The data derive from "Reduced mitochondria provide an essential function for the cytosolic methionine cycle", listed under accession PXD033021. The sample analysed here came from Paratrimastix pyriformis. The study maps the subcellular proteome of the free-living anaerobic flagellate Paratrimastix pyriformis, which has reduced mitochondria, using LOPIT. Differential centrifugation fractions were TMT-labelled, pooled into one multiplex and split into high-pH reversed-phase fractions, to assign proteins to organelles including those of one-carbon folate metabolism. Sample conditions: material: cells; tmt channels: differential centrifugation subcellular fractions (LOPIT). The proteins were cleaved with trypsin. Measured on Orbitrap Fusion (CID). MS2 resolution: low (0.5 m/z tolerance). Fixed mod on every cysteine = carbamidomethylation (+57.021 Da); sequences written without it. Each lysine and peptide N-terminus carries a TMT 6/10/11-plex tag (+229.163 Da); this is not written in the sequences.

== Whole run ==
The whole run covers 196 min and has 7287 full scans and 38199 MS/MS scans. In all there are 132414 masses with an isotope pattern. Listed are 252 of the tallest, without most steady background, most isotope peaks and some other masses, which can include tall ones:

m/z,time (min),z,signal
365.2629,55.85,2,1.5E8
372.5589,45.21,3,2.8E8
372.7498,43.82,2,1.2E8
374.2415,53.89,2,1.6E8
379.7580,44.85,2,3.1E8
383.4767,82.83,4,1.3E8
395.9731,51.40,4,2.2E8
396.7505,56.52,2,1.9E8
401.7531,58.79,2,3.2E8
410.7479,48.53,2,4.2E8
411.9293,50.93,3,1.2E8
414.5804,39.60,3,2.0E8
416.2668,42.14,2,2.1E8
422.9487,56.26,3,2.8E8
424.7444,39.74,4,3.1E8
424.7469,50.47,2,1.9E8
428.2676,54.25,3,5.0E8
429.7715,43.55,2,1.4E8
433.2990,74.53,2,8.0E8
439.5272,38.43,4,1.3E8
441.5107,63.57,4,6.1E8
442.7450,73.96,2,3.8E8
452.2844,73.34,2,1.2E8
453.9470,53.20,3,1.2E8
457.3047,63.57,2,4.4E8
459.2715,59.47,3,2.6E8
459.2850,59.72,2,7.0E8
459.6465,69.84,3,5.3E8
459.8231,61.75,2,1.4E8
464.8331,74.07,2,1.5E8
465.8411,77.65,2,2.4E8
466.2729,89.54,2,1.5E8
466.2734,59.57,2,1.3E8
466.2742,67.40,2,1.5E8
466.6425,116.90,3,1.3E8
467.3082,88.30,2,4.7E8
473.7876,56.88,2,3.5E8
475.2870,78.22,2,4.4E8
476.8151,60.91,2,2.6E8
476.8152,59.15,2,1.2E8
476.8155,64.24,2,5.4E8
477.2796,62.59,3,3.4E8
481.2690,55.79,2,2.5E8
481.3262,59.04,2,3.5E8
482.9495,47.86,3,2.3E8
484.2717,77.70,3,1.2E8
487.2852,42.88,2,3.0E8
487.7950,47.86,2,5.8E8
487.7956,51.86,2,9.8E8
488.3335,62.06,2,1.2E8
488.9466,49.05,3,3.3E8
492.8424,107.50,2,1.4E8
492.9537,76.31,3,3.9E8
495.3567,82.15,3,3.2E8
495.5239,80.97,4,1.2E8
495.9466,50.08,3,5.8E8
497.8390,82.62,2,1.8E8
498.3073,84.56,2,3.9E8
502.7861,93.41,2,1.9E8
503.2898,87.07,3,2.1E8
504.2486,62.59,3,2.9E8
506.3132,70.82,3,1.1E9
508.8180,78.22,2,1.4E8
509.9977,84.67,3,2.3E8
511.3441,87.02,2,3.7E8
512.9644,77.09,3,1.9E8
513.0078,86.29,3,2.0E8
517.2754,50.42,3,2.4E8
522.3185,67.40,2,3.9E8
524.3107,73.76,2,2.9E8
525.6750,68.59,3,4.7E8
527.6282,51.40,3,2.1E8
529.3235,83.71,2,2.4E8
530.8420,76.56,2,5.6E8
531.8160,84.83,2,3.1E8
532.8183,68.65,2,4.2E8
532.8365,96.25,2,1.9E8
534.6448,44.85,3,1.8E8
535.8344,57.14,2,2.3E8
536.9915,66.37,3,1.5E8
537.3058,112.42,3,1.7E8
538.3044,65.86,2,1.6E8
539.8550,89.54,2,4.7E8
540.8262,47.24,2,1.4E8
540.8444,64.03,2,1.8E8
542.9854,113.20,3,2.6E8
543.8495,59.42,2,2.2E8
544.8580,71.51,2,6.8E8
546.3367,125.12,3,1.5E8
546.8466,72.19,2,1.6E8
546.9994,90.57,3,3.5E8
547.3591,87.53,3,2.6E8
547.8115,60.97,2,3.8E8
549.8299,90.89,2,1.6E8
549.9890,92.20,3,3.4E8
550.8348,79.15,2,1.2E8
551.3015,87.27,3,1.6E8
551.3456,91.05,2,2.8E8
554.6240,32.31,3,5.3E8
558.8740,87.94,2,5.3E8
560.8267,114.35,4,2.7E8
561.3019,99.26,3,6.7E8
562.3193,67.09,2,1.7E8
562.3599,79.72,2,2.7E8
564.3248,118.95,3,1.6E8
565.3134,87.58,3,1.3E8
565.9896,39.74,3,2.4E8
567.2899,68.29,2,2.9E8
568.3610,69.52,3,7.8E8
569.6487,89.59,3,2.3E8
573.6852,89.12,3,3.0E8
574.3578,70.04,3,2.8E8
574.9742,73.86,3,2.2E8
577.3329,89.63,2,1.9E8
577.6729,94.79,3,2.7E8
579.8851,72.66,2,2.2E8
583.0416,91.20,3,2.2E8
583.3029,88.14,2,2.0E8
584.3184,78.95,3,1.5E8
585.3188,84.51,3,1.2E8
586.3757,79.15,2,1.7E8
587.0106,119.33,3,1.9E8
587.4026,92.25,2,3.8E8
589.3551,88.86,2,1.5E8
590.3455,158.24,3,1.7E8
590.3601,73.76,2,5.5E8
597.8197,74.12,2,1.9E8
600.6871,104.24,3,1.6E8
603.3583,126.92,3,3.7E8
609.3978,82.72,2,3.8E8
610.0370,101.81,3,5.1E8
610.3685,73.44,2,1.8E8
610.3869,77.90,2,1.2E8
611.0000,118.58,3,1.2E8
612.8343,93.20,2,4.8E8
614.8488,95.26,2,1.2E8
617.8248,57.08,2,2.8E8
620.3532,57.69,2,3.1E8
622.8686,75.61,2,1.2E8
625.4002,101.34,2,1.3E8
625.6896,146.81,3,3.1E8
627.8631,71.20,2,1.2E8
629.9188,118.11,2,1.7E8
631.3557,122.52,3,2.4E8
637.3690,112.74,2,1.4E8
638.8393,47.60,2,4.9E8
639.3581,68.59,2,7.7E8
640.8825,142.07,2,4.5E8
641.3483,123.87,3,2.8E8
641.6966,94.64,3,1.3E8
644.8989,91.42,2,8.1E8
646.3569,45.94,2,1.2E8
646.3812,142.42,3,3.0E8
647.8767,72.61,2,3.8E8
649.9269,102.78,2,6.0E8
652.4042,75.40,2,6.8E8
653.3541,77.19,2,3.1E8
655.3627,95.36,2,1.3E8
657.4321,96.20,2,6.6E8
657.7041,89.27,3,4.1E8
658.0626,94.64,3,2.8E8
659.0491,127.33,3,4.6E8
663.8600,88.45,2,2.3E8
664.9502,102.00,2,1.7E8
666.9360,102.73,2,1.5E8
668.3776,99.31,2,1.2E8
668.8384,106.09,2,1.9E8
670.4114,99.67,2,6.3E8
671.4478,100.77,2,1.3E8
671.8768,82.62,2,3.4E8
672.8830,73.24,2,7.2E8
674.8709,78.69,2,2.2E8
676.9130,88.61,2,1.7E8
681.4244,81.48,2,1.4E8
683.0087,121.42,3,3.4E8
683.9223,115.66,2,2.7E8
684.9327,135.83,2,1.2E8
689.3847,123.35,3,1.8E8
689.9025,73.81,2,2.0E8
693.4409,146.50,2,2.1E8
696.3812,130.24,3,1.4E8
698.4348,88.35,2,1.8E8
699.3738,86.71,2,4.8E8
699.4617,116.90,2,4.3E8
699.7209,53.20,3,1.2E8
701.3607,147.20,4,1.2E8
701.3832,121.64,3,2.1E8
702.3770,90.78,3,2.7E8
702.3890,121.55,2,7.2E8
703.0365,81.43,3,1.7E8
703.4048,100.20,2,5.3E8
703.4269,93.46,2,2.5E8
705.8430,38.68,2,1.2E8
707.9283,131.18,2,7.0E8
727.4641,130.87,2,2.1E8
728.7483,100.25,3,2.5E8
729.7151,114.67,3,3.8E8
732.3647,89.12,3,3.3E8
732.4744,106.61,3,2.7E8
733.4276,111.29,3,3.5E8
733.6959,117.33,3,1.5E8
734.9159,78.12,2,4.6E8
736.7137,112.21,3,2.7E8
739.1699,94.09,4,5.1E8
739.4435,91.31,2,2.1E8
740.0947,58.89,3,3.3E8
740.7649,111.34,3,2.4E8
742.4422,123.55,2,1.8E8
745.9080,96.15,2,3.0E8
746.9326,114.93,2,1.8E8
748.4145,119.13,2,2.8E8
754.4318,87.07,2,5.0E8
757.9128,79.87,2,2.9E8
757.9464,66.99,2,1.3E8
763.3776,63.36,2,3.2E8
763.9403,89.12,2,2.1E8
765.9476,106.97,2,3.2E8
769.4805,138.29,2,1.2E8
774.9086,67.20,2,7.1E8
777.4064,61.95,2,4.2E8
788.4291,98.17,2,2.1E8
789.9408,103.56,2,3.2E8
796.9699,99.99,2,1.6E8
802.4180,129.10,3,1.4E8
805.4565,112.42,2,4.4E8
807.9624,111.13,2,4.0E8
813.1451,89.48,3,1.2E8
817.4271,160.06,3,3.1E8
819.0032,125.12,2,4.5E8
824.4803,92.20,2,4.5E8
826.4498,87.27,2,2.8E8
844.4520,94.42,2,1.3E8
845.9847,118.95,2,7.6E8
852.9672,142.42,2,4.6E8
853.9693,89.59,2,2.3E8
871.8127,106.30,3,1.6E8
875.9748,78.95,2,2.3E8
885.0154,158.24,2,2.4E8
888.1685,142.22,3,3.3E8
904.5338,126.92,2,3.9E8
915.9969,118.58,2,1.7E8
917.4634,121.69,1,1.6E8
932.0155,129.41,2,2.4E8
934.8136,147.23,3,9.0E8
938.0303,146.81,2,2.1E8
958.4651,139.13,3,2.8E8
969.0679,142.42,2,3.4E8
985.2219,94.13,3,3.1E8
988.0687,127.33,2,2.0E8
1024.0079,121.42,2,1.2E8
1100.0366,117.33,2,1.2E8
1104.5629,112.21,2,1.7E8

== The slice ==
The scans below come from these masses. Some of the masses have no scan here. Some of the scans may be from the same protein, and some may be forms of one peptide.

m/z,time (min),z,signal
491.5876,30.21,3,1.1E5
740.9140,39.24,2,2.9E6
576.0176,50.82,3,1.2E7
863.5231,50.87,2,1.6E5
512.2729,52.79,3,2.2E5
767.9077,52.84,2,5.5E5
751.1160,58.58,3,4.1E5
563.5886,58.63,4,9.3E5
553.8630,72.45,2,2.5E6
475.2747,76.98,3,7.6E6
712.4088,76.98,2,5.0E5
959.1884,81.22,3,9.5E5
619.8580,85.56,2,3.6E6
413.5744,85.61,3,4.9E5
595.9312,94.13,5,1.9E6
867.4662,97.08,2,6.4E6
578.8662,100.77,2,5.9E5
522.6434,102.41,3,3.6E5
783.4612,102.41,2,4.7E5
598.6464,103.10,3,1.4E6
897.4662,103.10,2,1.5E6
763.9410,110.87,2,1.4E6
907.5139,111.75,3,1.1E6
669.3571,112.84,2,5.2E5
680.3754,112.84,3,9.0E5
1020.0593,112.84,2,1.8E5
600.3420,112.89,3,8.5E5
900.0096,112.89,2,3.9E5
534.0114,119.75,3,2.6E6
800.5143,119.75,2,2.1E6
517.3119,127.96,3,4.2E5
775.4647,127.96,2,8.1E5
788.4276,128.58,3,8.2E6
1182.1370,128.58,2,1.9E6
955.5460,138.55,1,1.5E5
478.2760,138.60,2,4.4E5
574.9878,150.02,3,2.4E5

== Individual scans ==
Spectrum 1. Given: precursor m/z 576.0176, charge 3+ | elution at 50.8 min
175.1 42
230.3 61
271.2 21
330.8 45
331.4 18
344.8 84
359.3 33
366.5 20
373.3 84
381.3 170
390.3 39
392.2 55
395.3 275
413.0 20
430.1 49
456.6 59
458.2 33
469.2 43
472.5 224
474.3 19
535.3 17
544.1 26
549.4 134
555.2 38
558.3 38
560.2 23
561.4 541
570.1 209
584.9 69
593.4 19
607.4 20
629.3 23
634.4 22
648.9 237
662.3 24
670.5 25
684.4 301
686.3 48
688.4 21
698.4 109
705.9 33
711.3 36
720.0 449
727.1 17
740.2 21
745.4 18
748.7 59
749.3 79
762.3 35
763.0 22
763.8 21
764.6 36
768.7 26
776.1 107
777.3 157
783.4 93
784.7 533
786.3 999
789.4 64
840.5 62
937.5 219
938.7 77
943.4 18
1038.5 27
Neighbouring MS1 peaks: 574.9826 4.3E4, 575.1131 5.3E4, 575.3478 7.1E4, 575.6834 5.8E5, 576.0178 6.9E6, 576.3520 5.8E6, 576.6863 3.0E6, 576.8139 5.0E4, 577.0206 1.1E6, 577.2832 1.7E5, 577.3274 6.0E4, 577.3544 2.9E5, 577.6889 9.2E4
Sequence: TKTPGPGAQAALR
Probability: 99%
Competing matches: none in contention
Protein: Small subunit ribosomal protein S14e (PAPYR_1246, A0ABQ9YMN4)
Annotated peaks: b11++ (720.0), b10++ (684.4), b3++ (395.3), b9++ (648.9), b5++ (472.5), y10+ (937.5), p-H2O+++ (570.1), b7++ (549.4), y12++ (698.4), y8+ (783.4), b2++ (344.8), y10+ iso1 (938.7), b8++ (584.9), b3+ (789.4), y9+ (840.5), y8++ (392.2), y7+ (686.3), y10++ (469.2), y1+ (175.1), y5+ (558.3), y3+ (359.3), y11+ (1038.5), y6+ (629.3), b2+ (688.4)

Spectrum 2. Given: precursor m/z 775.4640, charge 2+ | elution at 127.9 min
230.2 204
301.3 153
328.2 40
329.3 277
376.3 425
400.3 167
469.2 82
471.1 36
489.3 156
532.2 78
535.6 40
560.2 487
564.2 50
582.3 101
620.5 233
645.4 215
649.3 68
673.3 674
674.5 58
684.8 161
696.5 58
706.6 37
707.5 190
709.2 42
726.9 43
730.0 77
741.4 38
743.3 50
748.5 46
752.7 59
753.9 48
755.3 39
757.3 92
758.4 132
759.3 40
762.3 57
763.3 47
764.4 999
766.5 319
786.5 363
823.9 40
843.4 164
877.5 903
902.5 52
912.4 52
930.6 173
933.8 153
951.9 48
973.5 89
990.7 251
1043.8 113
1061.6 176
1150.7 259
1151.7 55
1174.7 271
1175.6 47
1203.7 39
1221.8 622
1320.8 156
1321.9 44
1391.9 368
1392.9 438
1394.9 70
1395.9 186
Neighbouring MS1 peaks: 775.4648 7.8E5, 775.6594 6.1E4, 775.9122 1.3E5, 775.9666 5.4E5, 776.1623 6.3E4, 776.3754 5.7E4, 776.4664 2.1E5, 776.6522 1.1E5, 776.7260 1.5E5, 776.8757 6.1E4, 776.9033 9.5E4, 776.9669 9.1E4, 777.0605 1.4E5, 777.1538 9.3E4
Sequence: VACIIGSMIK
Probability: 99%
Competing matches: none in contention
Protein: Uncharacterized protein (PAPYR_3225, A0ABQ8UN28)
Annotated peaks: y5+ (764.4), y6+ (877.5), b4+ (673.3), y9+ (1221.8), b3+ (560.2), y1+ (376.3), b5+ (786.5), p-H2O++ (766.5), b1+ (329.3), b9+ (1174.7), y8+ (1150.7), y7+ (990.7), y3+ (620.5), a4+ (645.4), y4+ (707.5), b8+ (1061.6), b7+ (930.6), b2+ (400.3), b6+ (843.4), y2+ (489.3), a1+ (301.3), a3+ (532.2), b4+ iso1 (674.5), y8+ iso1 (1151.7), a7+ (902.5), b9+ iso1 (1175.6), y9-H2O+ (1203.7)

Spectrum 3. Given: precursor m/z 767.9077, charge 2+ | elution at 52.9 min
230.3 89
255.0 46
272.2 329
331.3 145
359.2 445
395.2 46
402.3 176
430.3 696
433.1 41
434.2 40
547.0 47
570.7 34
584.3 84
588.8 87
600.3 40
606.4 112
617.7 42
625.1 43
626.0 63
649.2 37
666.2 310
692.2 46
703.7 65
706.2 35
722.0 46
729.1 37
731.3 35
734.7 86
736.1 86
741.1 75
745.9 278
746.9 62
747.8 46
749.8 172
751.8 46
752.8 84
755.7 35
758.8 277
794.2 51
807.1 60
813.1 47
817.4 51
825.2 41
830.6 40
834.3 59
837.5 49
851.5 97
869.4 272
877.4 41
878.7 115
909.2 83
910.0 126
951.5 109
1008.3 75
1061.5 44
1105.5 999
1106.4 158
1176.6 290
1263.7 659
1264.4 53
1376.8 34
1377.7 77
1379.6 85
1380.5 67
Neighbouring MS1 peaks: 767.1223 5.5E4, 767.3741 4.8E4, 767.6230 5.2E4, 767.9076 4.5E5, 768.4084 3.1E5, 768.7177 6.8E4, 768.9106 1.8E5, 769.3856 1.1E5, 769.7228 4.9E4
Sequence: EAPGPSTPPAEPR
Probability: 99%
Competing matches: none in contention
Protein: Uncharacterized protein (PAPYR_6155, A0ABQ8UJ01)
Annotated peaks: y11+ (1105.5), b2+ (430.3), b11+ (1263.7), b1+ (359.2), y2+ (272.2), y6+ (666.2), y12+ (1176.6), p-H2O++ (758.8), b7+ (869.4), a2+ (402.3), y11+ iso1 (1106.4), a1+ (331.3), y9+ (951.5), b7-H2O+ (851.5), y12++ (588.8), b4+ (584.3), y10+ (1008.3), y2-NH3+ (255.0)

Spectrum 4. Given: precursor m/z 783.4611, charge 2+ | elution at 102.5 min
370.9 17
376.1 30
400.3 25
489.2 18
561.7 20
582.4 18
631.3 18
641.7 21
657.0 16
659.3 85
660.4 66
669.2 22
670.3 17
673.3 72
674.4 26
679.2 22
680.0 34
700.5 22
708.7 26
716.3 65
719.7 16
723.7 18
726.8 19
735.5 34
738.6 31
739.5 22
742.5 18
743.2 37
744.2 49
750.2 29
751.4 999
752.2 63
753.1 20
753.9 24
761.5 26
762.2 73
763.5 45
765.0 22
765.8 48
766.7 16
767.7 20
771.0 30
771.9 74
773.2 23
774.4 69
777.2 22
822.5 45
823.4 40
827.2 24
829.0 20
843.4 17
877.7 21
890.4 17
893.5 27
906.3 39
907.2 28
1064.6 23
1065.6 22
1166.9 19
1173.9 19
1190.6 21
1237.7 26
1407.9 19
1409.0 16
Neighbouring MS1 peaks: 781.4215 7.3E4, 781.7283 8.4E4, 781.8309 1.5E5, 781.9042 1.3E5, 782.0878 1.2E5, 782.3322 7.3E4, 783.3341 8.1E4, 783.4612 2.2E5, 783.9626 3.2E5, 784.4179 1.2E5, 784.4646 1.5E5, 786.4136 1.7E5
Relative to scan 2, the neutral mass is about 15.99 Da heavier. Recurring here: that scan's b2+, b4+, b6+ and y1+. Moved by the same mass: scan 2's b9+ to 1190.6, y6+ to 893.5, y9+ to 1237.7.
Sequence: VACIIGSM[+15.9949]IK
Probability: 90%
Competing matches: none in contention
Protein: Uncharacterized protein (PAPYR_3225, A0ABQ8UN28)
Annotated peaks: y5-H2O+ (762.2), b4+ (673.3), p-H2O++ (774.4), y1+ (376.1), y6+ (893.5), y9+ (1237.7), b4+ iso1 (674.4), b2+ (400.3), b9+ (1190.6), b6+ (843.4)

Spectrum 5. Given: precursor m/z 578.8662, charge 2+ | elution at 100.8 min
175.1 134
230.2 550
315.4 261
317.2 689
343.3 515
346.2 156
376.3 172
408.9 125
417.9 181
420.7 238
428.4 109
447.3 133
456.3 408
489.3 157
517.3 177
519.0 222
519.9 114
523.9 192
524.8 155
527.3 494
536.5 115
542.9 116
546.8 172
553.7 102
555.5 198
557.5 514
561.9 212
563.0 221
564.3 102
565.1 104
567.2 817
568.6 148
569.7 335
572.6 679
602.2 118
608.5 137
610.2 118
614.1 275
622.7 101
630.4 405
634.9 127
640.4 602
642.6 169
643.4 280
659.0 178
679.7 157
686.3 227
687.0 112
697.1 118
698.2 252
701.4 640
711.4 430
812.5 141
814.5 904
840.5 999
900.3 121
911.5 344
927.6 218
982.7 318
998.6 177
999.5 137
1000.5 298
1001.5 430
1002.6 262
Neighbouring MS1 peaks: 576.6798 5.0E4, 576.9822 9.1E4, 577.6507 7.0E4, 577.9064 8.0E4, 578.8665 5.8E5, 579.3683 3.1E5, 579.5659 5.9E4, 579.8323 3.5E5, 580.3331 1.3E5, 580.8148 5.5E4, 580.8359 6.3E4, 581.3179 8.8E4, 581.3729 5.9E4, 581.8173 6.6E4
Sequence: LIALAEAAR
Probability: 99%
Competing matches: none in contention
Protein: Uncharacterized protein (PAPYR_6155, A0ABQ8UJ01)
Annotated peaks: b6+ (840.5), y8+ (814.5), y3+ (317.2), y7+ (701.4), b4+ (640.4), b1+ (343.3), b3+ (527.3), b5+ (711.4), b2+ (456.3), y6+ (630.4), b7+ (911.5), p-H2O++ (569.7), b8+ (982.7), y5+ (517.3), a6+ (812.5), y1+ (175.1), a2+ (428.4)

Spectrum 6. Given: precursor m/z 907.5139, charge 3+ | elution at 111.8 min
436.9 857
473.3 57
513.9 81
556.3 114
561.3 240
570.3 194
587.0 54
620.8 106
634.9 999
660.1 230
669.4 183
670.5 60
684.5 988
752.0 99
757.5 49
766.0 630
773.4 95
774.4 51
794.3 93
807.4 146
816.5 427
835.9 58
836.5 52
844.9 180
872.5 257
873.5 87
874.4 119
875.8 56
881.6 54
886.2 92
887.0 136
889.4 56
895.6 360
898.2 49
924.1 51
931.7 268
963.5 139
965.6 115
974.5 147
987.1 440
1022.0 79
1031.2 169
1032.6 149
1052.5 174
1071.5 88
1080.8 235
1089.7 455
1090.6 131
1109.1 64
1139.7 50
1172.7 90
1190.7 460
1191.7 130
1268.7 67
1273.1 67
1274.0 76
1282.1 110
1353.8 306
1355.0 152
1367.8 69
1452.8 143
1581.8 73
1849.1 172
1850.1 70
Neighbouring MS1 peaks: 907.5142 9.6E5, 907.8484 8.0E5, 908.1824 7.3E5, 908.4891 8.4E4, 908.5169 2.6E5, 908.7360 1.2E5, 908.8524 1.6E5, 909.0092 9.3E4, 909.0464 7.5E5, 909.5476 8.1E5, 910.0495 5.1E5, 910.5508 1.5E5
Sequence: KIGDGPIEVYTGTGTLVGTVER
Probability: 99%
Competing matches: none in contention
Protein: Uncharacterized protein (PAPYR_3225, A0ABQ8UN28)
Annotated peaks: b8++ (634.9), b9++ (684.5), b4++ (436.9), b10++ (766.0), y12+ (1190.7), y11+ (1089.7), b11++ (816.5), b13++ (895.6), y13+ (1353.8), y9+ (931.7), b4+ (872.5), y5+ (561.3), b17++ (1080.8), b7++ (570.3), b12++ (844.9), y18+ (1849.1), b16++ (1031.2), y10+ (1032.6), b15++ (974.5), b11-H2O++ (807.4), y14+ (1452.8), y11+ iso1 (1090.6), y12+ iso1 (1191.7), y8+ (874.4), b15-H2O++ (965.6), y7+ (773.4), y12-H2O+ (1172.7), b4+ iso1 (873.5), b6++ (513.9), b21++ (1274.0), y15+ (1581.8), y18+ iso1 (1850.1), b9+ (1367.8), b8+ (1268.7), b18++ (1109.1), y12-H2O++ (587.0), b14++ (924.1), y7+ iso1 (774.4), b7+ (1139.7), b3+ (757.5)

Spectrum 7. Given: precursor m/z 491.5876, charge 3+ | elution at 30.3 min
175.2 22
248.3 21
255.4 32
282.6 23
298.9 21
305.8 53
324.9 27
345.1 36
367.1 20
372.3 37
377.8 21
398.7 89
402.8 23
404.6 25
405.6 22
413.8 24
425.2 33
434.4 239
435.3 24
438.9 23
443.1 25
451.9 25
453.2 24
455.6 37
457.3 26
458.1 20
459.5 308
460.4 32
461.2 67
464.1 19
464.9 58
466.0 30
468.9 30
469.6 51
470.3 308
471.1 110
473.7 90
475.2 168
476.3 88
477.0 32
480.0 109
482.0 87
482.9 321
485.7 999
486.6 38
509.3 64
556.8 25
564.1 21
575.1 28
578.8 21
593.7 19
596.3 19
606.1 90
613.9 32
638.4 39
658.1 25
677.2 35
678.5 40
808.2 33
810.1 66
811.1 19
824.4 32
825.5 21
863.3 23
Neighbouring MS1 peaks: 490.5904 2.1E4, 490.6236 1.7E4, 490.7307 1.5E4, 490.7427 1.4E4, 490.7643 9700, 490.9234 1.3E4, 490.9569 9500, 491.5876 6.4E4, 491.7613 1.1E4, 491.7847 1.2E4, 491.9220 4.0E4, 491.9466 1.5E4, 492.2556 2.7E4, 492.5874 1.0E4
Sequence: AAHTGEAMQTAR
Probability: 99%
Competing matches: none in contention
Protein: RING-type E3 ubiquitin transferase (PAPYR_648, A0ABQ8UYK4)
Annotated peaks: p-H2O+++ (485.7), y9++ (482.9), b7++ (434.4), y4+ (475.2), y5+ (606.1), y9-H2O++ (473.7), b6++ (398.7), b3+ (509.3), b2+ (372.3), y6+ (677.2), y4-H2O+ (457.3), y8+ (863.3), y1+ (175.2)

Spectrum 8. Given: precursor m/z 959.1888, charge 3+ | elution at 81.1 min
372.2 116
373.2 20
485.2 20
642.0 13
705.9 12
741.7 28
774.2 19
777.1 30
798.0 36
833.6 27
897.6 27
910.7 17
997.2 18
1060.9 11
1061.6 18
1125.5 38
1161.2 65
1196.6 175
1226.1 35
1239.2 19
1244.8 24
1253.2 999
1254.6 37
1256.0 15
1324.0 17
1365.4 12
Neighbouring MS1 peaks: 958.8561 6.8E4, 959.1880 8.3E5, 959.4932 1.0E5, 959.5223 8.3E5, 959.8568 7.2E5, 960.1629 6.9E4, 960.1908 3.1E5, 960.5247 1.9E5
Sequence: AHLPQHAVAQQAALQQAQQAALPQQ
Probability: 99%
Competing matches: none in contention
Protein: RNA helicase (PAPYR_278, A0ABQ8UVB4)
Annotated peaks: b21++ (1196.6), y3+ (372.2), b19++ (1125.5), b21+++ (798.0), b13++ (777.1), b12++ (741.7), b15++ (897.6), b14++ (833.6), y3+ iso1 (373.2)

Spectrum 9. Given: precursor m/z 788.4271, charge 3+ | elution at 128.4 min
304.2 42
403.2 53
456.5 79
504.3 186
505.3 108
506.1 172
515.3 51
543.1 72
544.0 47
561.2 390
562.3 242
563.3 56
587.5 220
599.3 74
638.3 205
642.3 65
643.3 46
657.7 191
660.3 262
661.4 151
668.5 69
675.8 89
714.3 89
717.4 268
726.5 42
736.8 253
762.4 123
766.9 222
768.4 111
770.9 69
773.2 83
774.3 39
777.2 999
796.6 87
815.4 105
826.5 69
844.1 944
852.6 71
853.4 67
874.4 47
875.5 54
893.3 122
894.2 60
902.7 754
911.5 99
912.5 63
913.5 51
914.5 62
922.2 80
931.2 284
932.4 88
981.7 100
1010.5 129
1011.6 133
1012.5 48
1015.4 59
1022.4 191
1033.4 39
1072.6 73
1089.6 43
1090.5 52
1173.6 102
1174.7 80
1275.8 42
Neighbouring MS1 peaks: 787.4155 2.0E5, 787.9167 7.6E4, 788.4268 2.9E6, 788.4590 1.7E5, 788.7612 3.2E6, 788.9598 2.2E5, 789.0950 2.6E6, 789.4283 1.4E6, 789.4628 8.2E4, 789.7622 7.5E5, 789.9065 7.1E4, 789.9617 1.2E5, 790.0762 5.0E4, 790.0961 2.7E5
Compared with scan 6, this peptide measures about 357.26 Da lighter. The peaks in common include that scan's y5+, y8+ and y11+. Shifted by that mass, divided by the ion's charge: scan 6's b4+ to 515.3 (b3+ here), b8+ to 911.5 (b7+ here), b9+ to 1010.5 (b8+ here), b11++ to 638.3 (b10++ here), b16++ to 852.6 (b15++ here).
Sequence: IGDGPIEVYTGTGTLVGTVER
Probability: 99%
Competing matches: none in contention
Protein: Uncharacterized protein (PAPYR_3225, A0ABQ8UN28)
Annotated peaks: y5+ (561.2), y6+ (660.3), b13-H2O++ or b13-NH3++ (736.8), b10++ (638.3), y4+ (504.3), b8+ (1010.5), b9+ (1173.6), b7+ (911.5), b9+ iso1 (1174.7), y5-H2O+ (543.1), b15++ (852.6), y6-H2O+ (642.3), b7+ iso1 (912.5), y9-NH3+ (914.5), y3+ (403.2), b3+ (515.3), y8+ (874.4), y11+ (1089.6), y2+ (304.2)

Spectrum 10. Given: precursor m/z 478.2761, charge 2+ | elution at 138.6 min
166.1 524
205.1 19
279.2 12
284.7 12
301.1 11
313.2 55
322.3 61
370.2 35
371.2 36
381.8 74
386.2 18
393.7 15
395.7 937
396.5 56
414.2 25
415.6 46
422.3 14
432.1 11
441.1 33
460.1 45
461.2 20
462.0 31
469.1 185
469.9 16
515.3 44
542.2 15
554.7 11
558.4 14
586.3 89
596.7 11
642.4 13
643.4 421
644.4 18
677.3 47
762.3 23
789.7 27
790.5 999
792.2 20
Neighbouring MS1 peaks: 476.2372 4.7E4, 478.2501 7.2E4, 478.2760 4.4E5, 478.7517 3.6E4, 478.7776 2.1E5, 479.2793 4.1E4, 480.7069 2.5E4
Sequence: ALTAGFF
Probability: 99%
Competing matches: none in contention
Protein: RNA helicase (PAPYR_278, A0ABQ8UVB4)
Annotated peaks: b6+ (790.5), y1+ (166.1), b5+ (643.4), p-H2O++ (469.1), b4+ (586.3), y2+ (313.2), b3+ (515.3), y3+ (370.2), y4+ (441.1), b2+ (414.2), b5+ iso1 (644.4)

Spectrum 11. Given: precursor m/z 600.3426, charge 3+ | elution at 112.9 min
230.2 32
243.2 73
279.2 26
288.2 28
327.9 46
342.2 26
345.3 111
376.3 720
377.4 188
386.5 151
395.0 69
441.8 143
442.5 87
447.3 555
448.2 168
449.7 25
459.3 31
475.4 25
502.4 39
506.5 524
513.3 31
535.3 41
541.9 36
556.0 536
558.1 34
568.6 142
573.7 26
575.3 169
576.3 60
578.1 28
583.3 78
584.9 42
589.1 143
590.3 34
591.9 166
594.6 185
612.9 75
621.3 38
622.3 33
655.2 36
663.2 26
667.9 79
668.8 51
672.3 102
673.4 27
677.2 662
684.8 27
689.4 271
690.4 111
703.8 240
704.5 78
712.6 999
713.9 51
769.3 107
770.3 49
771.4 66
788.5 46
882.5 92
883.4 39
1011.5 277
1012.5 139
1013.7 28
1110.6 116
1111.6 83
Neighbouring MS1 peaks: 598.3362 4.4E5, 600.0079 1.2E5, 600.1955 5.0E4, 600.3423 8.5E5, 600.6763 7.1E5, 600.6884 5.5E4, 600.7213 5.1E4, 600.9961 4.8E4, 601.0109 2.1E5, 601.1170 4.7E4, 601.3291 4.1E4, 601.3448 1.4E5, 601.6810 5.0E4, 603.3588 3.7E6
Sequence: FASSFLEVNQAK
Probability: 99%
Competing matches: none in contention
Protein: Uncharacterized protein (PAPYR_4237, A0ABQ8UMY4)
Annotated peaks: b11++ (712.6), y1+ (376.3), b10++ (677.2), y2+ (447.3), b8++ (556.0), b7++ (506.5), b7+ (1011.5), y4+ (689.4), y1+ iso1 (377.4), p-H2O+++ (594.6), y3+ (575.3), b6++ (441.8), y8++ (589.1), b7+ iso1 (1012.5), b8+ (1110.6), y4++ (345.3), y4+ iso1 (690.4), b5+ (769.3), b6+ (882.5), b8+ iso1 (1111.6), b9++ (612.9), y5-NH3+ (771.4), y3+ iso1 (576.3), b5+ iso1 (770.3), y5+ (788.5), b3+ (535.3), b6+ iso1 (883.4), y6++ (459.3), y3++ (288.2)

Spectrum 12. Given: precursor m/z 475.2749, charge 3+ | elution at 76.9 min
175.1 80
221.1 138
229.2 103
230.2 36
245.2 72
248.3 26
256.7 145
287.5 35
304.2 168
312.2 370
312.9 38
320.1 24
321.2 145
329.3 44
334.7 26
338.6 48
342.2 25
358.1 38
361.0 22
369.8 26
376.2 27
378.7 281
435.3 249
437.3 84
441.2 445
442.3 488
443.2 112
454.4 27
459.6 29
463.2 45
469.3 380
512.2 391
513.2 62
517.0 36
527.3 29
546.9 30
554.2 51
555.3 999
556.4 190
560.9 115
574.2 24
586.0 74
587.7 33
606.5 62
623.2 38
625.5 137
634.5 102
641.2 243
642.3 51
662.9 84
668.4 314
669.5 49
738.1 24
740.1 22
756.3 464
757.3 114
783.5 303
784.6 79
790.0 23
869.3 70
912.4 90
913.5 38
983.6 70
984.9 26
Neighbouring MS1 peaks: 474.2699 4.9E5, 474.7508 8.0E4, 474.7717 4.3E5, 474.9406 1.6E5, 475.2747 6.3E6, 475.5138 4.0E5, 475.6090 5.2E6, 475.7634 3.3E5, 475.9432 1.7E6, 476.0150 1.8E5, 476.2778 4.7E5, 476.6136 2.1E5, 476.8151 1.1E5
Sequence: VLILDEAHER
Probability: 99%
Competing matches: none in contention
Protein: RNA helicase (PAPYR_278, A0ABQ8UVB4)
Annotated peaks: b3+ (555.3), b2+ (442.3), y6+ (756.3), y3+ (441.2), y4+ (512.2), p-H2O+++ (469.3), y5-H2O++ (312.2), b4+ (668.4), b5+ (783.5), y6++ (378.7), y7++ (435.3), y5+ (641.2), b3+ iso1 (556.4), y2+ (304.2), y4++ (256.7), y5++ (321.2), y3++ (221.1), b9++ (625.5), b8++ (560.9), y6+ iso1 (757.3), b2+ iso1 (443.2), b6+ (912.4), y1+ (175.1), b5+ iso1 (784.6), y7+ (869.3), b7+ (983.6), y4+ iso1 (513.2), y5+ iso1 (642.3), b4+ iso1 (669.5), b1+ (329.3), y5-H2O+ (623.2), b6+ iso1 (913.5), a3+ (527.3)

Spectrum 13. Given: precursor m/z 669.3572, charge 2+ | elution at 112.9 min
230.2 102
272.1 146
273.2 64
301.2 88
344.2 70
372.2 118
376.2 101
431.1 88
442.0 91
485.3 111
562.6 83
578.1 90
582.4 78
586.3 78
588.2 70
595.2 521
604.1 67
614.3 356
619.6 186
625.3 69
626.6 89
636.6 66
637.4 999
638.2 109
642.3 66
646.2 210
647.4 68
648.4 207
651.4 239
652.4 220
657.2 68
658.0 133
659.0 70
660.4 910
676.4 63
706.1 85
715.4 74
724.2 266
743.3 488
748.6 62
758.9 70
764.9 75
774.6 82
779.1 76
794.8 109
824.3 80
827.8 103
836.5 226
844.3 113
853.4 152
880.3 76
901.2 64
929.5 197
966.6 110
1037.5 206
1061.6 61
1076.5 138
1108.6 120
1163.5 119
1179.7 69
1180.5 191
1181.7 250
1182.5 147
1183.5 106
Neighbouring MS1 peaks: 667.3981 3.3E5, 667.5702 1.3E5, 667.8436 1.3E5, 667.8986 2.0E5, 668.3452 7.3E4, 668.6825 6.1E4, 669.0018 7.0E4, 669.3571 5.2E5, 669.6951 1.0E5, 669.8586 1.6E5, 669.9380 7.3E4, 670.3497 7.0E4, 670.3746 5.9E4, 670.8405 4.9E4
Sequence: AAIEEWFSR
Probability: 99%
Competing matches: none in contention
Protein: RING-type E3 ubiquitin transferase (PAPYR_648, A0ABQ8UYK4)
Annotated peaks: p-H2O++ (660.4), y4+ (595.2), b5+ (743.3), b4+ (614.3), y5+ (724.2), y8+ (1037.5), b6+ (929.5), y6+ (853.4), b7+ (1076.5), b8+ (1163.5), b2+ (372.2), b3+ (485.3), y7+ (966.6), b1+ (301.2), a4+ (586.3), a5+ (715.4), a2+ (344.2)

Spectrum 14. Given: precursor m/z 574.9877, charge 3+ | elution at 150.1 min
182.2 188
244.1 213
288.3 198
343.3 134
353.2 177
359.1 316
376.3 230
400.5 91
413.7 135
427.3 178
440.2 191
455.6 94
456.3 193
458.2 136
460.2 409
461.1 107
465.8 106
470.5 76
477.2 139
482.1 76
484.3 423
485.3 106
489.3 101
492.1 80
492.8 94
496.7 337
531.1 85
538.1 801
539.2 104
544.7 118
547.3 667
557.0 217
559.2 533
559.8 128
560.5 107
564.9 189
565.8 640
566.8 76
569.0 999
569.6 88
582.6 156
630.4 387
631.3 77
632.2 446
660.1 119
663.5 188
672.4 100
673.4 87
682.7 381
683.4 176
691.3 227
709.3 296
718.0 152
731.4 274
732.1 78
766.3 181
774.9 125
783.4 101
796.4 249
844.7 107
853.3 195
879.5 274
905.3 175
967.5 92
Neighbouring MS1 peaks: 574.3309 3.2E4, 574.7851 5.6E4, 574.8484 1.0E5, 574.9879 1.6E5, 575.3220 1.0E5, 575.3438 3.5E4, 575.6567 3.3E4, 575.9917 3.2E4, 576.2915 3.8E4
Sequence: DYEELLTAVTALR
Probability: 99%
Competing matches: none in contention
Protein: RING-type E3 ubiquitin transferase (PAPYR_648, A0ABQ8UYK4)
Annotated peaks: p-H2O+++ (569.0), b7++ (547.3), y5+ (559.2), b9++ (632.2), y4+ (460.2), y6+ (630.4), b10++ (682.7), b6++ (496.7), y3+ (359.1), y7+ (731.4), b5+ (879.5), y2+ (288.3), b4+ (766.3), b12++ (774.9), y4+ iso1 (461.1), y8+ (844.7), y6+ iso1 (631.3), y9-H2O++ (470.5)

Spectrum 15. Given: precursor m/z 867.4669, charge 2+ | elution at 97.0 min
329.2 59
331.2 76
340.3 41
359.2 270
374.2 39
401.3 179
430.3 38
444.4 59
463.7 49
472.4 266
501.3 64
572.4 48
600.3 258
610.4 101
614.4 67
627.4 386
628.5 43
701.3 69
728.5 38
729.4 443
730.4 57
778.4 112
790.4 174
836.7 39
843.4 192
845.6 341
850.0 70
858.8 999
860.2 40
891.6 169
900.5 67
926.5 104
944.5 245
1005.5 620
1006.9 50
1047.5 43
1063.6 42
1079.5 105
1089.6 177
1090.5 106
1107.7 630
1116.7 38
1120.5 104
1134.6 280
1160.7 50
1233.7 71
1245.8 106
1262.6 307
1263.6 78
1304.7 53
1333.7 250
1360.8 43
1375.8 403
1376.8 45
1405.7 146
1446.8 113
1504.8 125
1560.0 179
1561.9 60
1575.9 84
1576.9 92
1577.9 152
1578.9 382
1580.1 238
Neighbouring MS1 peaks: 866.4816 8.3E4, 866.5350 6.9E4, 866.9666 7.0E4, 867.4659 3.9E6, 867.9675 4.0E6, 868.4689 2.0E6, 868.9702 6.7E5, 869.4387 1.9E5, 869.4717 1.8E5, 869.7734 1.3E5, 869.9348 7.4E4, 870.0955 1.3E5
Sequence: ELQENTYPEILR
Probability: 99%
Competing matches: none in contention
Protein: RNA helicase (PAPYR_278, A0ABQ8UVB4)
Annotated peaks: p-H2O++ (858.8), b7+ (1107.7), y8+ (1005.5), b4+ (729.4), y11+ (1375.8), y5+ (627.4), y10+ (1262.6), y9+ (1134.6), b1+ (359.2), b2+ (472.4), b3+ (600.3), b9+ (1333.7), b6+ (944.5), b5+ (843.4), y3+ (401.3), b11+ (1560.0), b7-H2O+ (1089.6), y6+ (790.4), y7+ (891.6), b10+ (1446.8), b7-H2O+ iso1 (1090.5), a7+ (1079.5), b6-H2O+ (926.5), y5-NH3+ (610.4), y10+ iso1 (1263.6), a1+ (331.2), a4+ (701.3), a2+ (444.4), b4+ iso1 (730.4), a3+ (572.4), y11+ iso1 (1376.8), y5+ iso1 (628.5), y9-H2O+ (1116.7)

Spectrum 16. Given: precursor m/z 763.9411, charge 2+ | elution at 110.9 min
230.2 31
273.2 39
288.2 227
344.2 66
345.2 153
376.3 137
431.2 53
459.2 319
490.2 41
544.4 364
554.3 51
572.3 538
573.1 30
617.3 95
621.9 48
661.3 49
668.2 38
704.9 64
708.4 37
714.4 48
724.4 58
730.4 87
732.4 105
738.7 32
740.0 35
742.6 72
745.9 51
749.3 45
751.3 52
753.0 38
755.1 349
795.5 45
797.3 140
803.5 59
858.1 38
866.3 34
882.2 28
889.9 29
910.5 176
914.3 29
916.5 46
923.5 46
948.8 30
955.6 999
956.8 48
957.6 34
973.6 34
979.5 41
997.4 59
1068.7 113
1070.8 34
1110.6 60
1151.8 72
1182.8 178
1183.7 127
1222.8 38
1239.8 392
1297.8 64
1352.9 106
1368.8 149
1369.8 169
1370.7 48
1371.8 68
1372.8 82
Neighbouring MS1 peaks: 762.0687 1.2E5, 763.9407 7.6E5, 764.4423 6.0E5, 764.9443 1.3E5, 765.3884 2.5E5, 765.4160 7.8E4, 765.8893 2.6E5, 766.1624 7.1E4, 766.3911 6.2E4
Sequence: DNIPQISLEIR
Probability: 99%
Competing matches: none in contention
Protein: Magnesium and cobalt transport protein CorA (PAPYR_593, A0ABQ8UYZ5)
Annotated peaks: y8+ (955.6), b3+ (572.3), b9+ (1239.8), a3+ (544.4), p-H2O++ (755.1), b2+ (459.2), y2+ (288.2), y10+ (1182.8), b6+ (910.5), b1+ (345.2), b5+ (797.3), y10+ iso1 (1183.7), y9+ (1068.7), b10+ (1352.9), y5+ (617.3), y6+ (730.4), b8+ (1110.6), b7+ (997.4), a2+ (431.2), b3-H2O+ (554.3), y8+ iso1 (956.8), b7-H2O+ (979.5), b9-NH3+ (1222.8), b3+ iso1 (573.1)

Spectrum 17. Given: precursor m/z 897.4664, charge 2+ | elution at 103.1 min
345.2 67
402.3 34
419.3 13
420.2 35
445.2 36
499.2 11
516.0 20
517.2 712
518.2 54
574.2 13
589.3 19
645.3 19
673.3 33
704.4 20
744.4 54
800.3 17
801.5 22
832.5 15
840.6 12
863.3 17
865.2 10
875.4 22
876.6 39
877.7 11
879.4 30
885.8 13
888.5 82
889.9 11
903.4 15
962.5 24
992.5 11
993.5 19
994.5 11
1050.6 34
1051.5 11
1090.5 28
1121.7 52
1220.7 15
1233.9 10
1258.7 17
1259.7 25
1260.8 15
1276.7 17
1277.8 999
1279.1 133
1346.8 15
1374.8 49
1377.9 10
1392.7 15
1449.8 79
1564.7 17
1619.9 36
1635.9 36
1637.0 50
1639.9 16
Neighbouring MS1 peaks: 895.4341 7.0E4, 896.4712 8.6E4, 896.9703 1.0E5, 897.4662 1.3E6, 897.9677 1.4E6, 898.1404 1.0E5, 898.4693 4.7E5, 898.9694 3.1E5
Sequence: DGN[+0.9840]GVAFAQSVTIER
Probability: 98%
Competing matches: none in contention
Protein: Uncharacterized protein (PAPYR_3225, A0ABQ8UN28)
Annotated peaks: y12+ (1277.8), b3+ (517.2), p-H2O++ (888.5), y14+ (1449.8), b1+ (345.2), b6+ (744.4), y10+ (1121.7), y13-H2O+ (1374.8), b14+ (1619.9), b2+ (402.3), y9+ (1050.6), b5+ (673.3), b9+ (1090.5), b8+ (962.5), y6+ (704.4), b11-H2O+ (1258.7), y9+ iso1 (1051.5)

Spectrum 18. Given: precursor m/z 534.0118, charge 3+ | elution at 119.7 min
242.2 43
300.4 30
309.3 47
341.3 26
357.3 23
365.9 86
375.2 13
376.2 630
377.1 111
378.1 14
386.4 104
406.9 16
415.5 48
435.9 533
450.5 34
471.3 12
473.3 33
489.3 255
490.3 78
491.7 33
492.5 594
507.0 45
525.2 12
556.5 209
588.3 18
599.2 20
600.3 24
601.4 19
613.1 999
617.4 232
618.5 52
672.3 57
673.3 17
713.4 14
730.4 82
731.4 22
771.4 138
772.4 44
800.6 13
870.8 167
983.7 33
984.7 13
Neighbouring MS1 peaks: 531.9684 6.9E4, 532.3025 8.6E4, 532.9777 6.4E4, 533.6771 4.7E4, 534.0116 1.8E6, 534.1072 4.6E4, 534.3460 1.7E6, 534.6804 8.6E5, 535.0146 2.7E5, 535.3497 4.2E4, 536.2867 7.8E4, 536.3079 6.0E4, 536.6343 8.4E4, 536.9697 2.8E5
Sequence: SNLGAVVLQLK
Probability: 99%
Competing matches: none in contention
Protein: RNA helicase (PAPYR_278, A0ABQ8UVB4)
Annotated peaks: b10++ (613.1), y1+ (376.2), b8++ (492.5), b7++ (435.9), y2+ (489.3), y3+ (617.4), b9++ (556.5), b6+ (771.4), y1+ iso1 (377.1), b6++ (386.4), y4++ (365.9), y4+ (730.4), y2+ iso1 (490.3), b5+ (672.3), y3+ iso1 (618.5), y5++ (415.5), y3++ (309.3), b6+ iso1 (772.4), b8+ (983.7), y3-NH3+ (600.3), y4+ iso1 (731.4), b5+ iso1 (673.3), b8+ iso1 (984.7)

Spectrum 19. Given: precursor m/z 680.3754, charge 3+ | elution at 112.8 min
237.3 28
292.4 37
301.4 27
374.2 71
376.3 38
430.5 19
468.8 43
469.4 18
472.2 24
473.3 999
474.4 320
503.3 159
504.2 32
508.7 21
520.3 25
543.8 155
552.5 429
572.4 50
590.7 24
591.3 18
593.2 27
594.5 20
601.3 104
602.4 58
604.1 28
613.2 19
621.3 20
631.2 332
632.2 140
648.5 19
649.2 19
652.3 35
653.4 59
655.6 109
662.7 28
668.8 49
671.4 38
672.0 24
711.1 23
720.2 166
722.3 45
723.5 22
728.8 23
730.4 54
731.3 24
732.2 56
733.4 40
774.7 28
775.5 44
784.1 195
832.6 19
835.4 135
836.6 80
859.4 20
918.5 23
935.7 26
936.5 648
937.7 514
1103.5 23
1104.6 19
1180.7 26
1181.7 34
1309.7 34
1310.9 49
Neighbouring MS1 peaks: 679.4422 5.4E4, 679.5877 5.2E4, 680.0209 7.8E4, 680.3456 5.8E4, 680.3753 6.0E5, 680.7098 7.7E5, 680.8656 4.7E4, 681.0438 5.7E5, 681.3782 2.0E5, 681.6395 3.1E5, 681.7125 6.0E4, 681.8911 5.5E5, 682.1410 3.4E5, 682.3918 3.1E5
Sequence: VTYELTPFEEQPK
Probability: 99%
Competing matches: none in contention
Protein: Uncharacterized protein (PAPYR_3225, A0ABQ8UN28)
Annotated peaks: y2+ (473.3), b6+ (936.5), y7++ (552.5), y2+ iso1 (474.4), b11++ (784.1), b10++ (720.2), y7-NH3++ or y7-H2O++ (543.8), b5+ (835.4), b9++ (655.6), y3+ (601.3), b5+ iso1 (836.6), y4+ (730.4), b4+ (722.3), b6++ (468.8), y1+ (376.3), b9+ (1309.7), b8+ (1180.7), b8++ (590.7), y4+ iso1 (731.3), y7+ (1103.5), b6-H2O+ (918.5), b4+ iso1 (723.5), y5+ (859.4), y7+ iso1 (1104.6)

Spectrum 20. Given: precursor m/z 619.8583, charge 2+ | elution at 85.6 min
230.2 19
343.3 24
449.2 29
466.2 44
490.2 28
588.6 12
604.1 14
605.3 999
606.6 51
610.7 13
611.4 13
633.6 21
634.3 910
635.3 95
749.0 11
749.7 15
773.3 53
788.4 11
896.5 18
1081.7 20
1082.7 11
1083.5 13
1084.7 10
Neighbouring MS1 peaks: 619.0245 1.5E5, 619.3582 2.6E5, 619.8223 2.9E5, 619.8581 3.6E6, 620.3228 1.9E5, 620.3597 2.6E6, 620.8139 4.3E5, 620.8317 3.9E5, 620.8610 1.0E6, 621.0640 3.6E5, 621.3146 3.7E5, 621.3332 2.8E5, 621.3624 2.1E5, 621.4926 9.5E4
Sequence: IFDPAPPPR
Probability: 99%
Competing matches: none in contention
Protein: RNA helicase (PAPYR_278, A0ABQ8UVB4)
Annotated peaks: b3+ (605.3), y6+ (634.3), y6+ iso1 (635.3), b5+ (773.3), y4+ (466.2), y4-NH3+ (449.2), b2+ (490.2), b1+ (343.3)

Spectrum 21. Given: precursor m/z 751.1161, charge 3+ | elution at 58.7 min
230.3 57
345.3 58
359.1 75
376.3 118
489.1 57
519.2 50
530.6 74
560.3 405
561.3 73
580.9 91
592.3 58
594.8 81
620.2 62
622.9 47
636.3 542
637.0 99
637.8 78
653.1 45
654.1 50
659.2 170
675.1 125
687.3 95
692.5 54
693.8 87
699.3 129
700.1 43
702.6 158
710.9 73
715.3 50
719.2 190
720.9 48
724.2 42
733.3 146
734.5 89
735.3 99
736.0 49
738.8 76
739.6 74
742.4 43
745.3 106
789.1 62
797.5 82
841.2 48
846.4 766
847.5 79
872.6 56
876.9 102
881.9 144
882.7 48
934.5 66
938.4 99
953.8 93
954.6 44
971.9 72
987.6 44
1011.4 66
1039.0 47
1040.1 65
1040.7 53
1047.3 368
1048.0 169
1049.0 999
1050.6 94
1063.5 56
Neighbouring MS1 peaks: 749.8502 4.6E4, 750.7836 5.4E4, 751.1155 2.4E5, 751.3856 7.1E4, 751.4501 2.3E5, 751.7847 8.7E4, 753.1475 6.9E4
Sequence: DKKEESTAN[+0.9840]ALK
Probability: 99%
Competing matches: none in contention
Protein: Small subunit ribosomal protein S14e (PAPYR_1246, A0ABQ9YMN4)
Annotated peaks: b9++ (846.4), y11+++ (636.3), y3+ (560.3), b2+ (702.6), b10++ (881.9), y1+ (376.3), b11++ (938.4), b4++ (594.8), y3+ iso1 (561.3), y7+ (934.5), b8++ (789.1), b1+ (345.3), y8+ (1063.5)

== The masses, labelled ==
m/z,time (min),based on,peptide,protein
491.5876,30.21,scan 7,AAHTGEAMQTAR,RING-type E3 ubiquitin transferase (A0ABQ8UYK4)
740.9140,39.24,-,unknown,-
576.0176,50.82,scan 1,TKTPGPGAQAALR,Small subunit ribosomal protein S14e (A0ABQ9YMN4)
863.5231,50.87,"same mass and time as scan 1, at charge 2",TKTPGPGAQAALR,Small subunit ribosomal protein S14e (A0ABQ9YMN4)
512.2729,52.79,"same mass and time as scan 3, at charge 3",EAPGPSTPPAEPR,Uncharacterized protein (A0ABQ8UJ01)
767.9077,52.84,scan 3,EAPGPSTPPAEPR,Uncharacterized protein (A0ABQ8UJ01)
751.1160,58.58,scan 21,DKKEESTAN[+0.9840]ALK,Small subunit ribosomal protein S14e (A0ABQ9YMN4)
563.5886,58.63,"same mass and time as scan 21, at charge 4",DKKEESTAN[+0.9840]ALK,Small subunit ribosomal protein S14e (A0ABQ9YMN4)
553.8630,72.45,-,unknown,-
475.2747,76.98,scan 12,VLILDEAHER,RNA helicase (A0ABQ8UVB4)
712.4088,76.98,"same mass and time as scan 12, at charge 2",VLILDEAHER,RNA helicase (A0ABQ8UVB4)
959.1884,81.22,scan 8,AHLPQHAVAQQAALQQAQQAALPQQ,RNA helicase (A0ABQ8UVB4)
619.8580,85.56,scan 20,IFDPAPPPR,RNA helicase (A0ABQ8UVB4)
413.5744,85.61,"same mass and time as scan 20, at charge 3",IFDPAPPPR,RNA helicase (A0ABQ8UVB4)
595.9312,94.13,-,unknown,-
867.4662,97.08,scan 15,ELQENTYPEILR,RNA helicase (A0ABQ8UVB4)
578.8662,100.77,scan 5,LIALAEAAR,Uncharacterized protein (A0ABQ8UJ01)
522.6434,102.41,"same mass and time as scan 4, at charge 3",VACIIGSM[+15.9949]IK,Uncharacterized protein (A0ABQ8UN28)
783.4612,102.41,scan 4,VACIIGSM[+15.9949]IK,Uncharacterized protein (A0ABQ8UN28)
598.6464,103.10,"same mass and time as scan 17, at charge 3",DGN[+0.9840]GVAFAQSVTIER,Uncharacterized protein (A0ABQ8UN28)
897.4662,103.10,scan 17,DGN[+0.9840]GVAFAQSVTIER,Uncharacterized protein (A0ABQ8UN28)
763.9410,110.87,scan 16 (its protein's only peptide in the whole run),DNIPQISLEIR,Magnesium and cobalt transport protein CorA (A0ABQ8UYZ5) (rests on one peptide)
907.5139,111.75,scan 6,KIGDGPIEVYTGTGTLVGTVER,Uncharacterized protein (A0ABQ8UN28)
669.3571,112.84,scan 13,AAIEEWFSR,RING-type E3 ubiquitin transferase (A0ABQ8UYK4)
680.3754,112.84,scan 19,VTYELTPFEEQPK,Uncharacterized protein (A0ABQ8UN28)
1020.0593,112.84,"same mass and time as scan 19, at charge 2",VTYELTPFEEQPK,Uncharacterized protein (A0ABQ8UN28)
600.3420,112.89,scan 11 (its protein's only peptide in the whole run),FASSFLEVNQAK,Uncharacterized protein (A0ABQ8UMY4) (rests on one peptide)
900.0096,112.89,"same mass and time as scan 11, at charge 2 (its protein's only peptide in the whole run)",FASSFLEVNQAK,Uncharacterized protein (A0ABQ8UMY4) (rests on one peptide)
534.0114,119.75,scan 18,SNLGAVVLQLK,RNA helicase (A0ABQ8UVB4)
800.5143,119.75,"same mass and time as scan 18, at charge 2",SNLGAVVLQLK,RNA helicase (A0ABQ8UVB4)
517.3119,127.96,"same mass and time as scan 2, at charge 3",VACIIGSMIK,Uncharacterized protein (A0ABQ8UN28)
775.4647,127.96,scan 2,VACIIGSMIK,Uncharacterized protein (A0ABQ8UN28)
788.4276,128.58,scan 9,IGDGPIEVYTGTGTLVGTVER,Uncharacterized protein (A0ABQ8UN28)
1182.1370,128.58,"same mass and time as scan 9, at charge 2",IGDGPIEVYTGTGTLVGTVER,Uncharacterized protein (A0ABQ8UN28)
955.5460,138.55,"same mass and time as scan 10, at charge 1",ALTAGFF,RNA helicase (A0ABQ8UVB4)
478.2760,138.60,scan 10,ALTAGFF,RNA helicase (A0ABQ8UVB4)
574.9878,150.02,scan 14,DYEELLTAVTALR,RING-type E3 ubiquitin transferase (A0ABQ8UYK4)

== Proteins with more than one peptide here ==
- Scans 1 and 21: 2 peptides of Small subunit ribosomal protein S14e (PAPYR_1246, A0ABQ9YMN4). These scans cover residues 16-27 and 114-126 of its 160 residues.
- Scans 2, 4, 6, 9, 17 and 19: 5 peptides of Uncharacterized protein (PAPYR_3225, A0ABQ8UN28). These scans cover residues 129-141, 217-238, 251-265 and 310-319 of its 328 residues.
- Scans 3 and 5: 2 peptides of Uncharacterized protein (PAPYR_6155, A0ABQ8UJ01). These scans cover residues 680-688 and 1163-1175 of its 1774 residues.
- Scans 7, 13 and 14: 3 peptides of RING-type E3 ubiquitin transferase (PAPYR_648, A0ABQ8UYK4). These scans cover residues 955-967, 1138-1149 and 1518-1526 of its 4124 residues.
- Scans 8, 10, 12, 15, 18 and 20: 6 peptides of RNA helicase (PAPYR_278, A0ABQ8UVB4). These scans cover residues 1220-1229, 1363-1371, 1457-1479, 1656-1662 and 1767-1791 of its 1791 residues.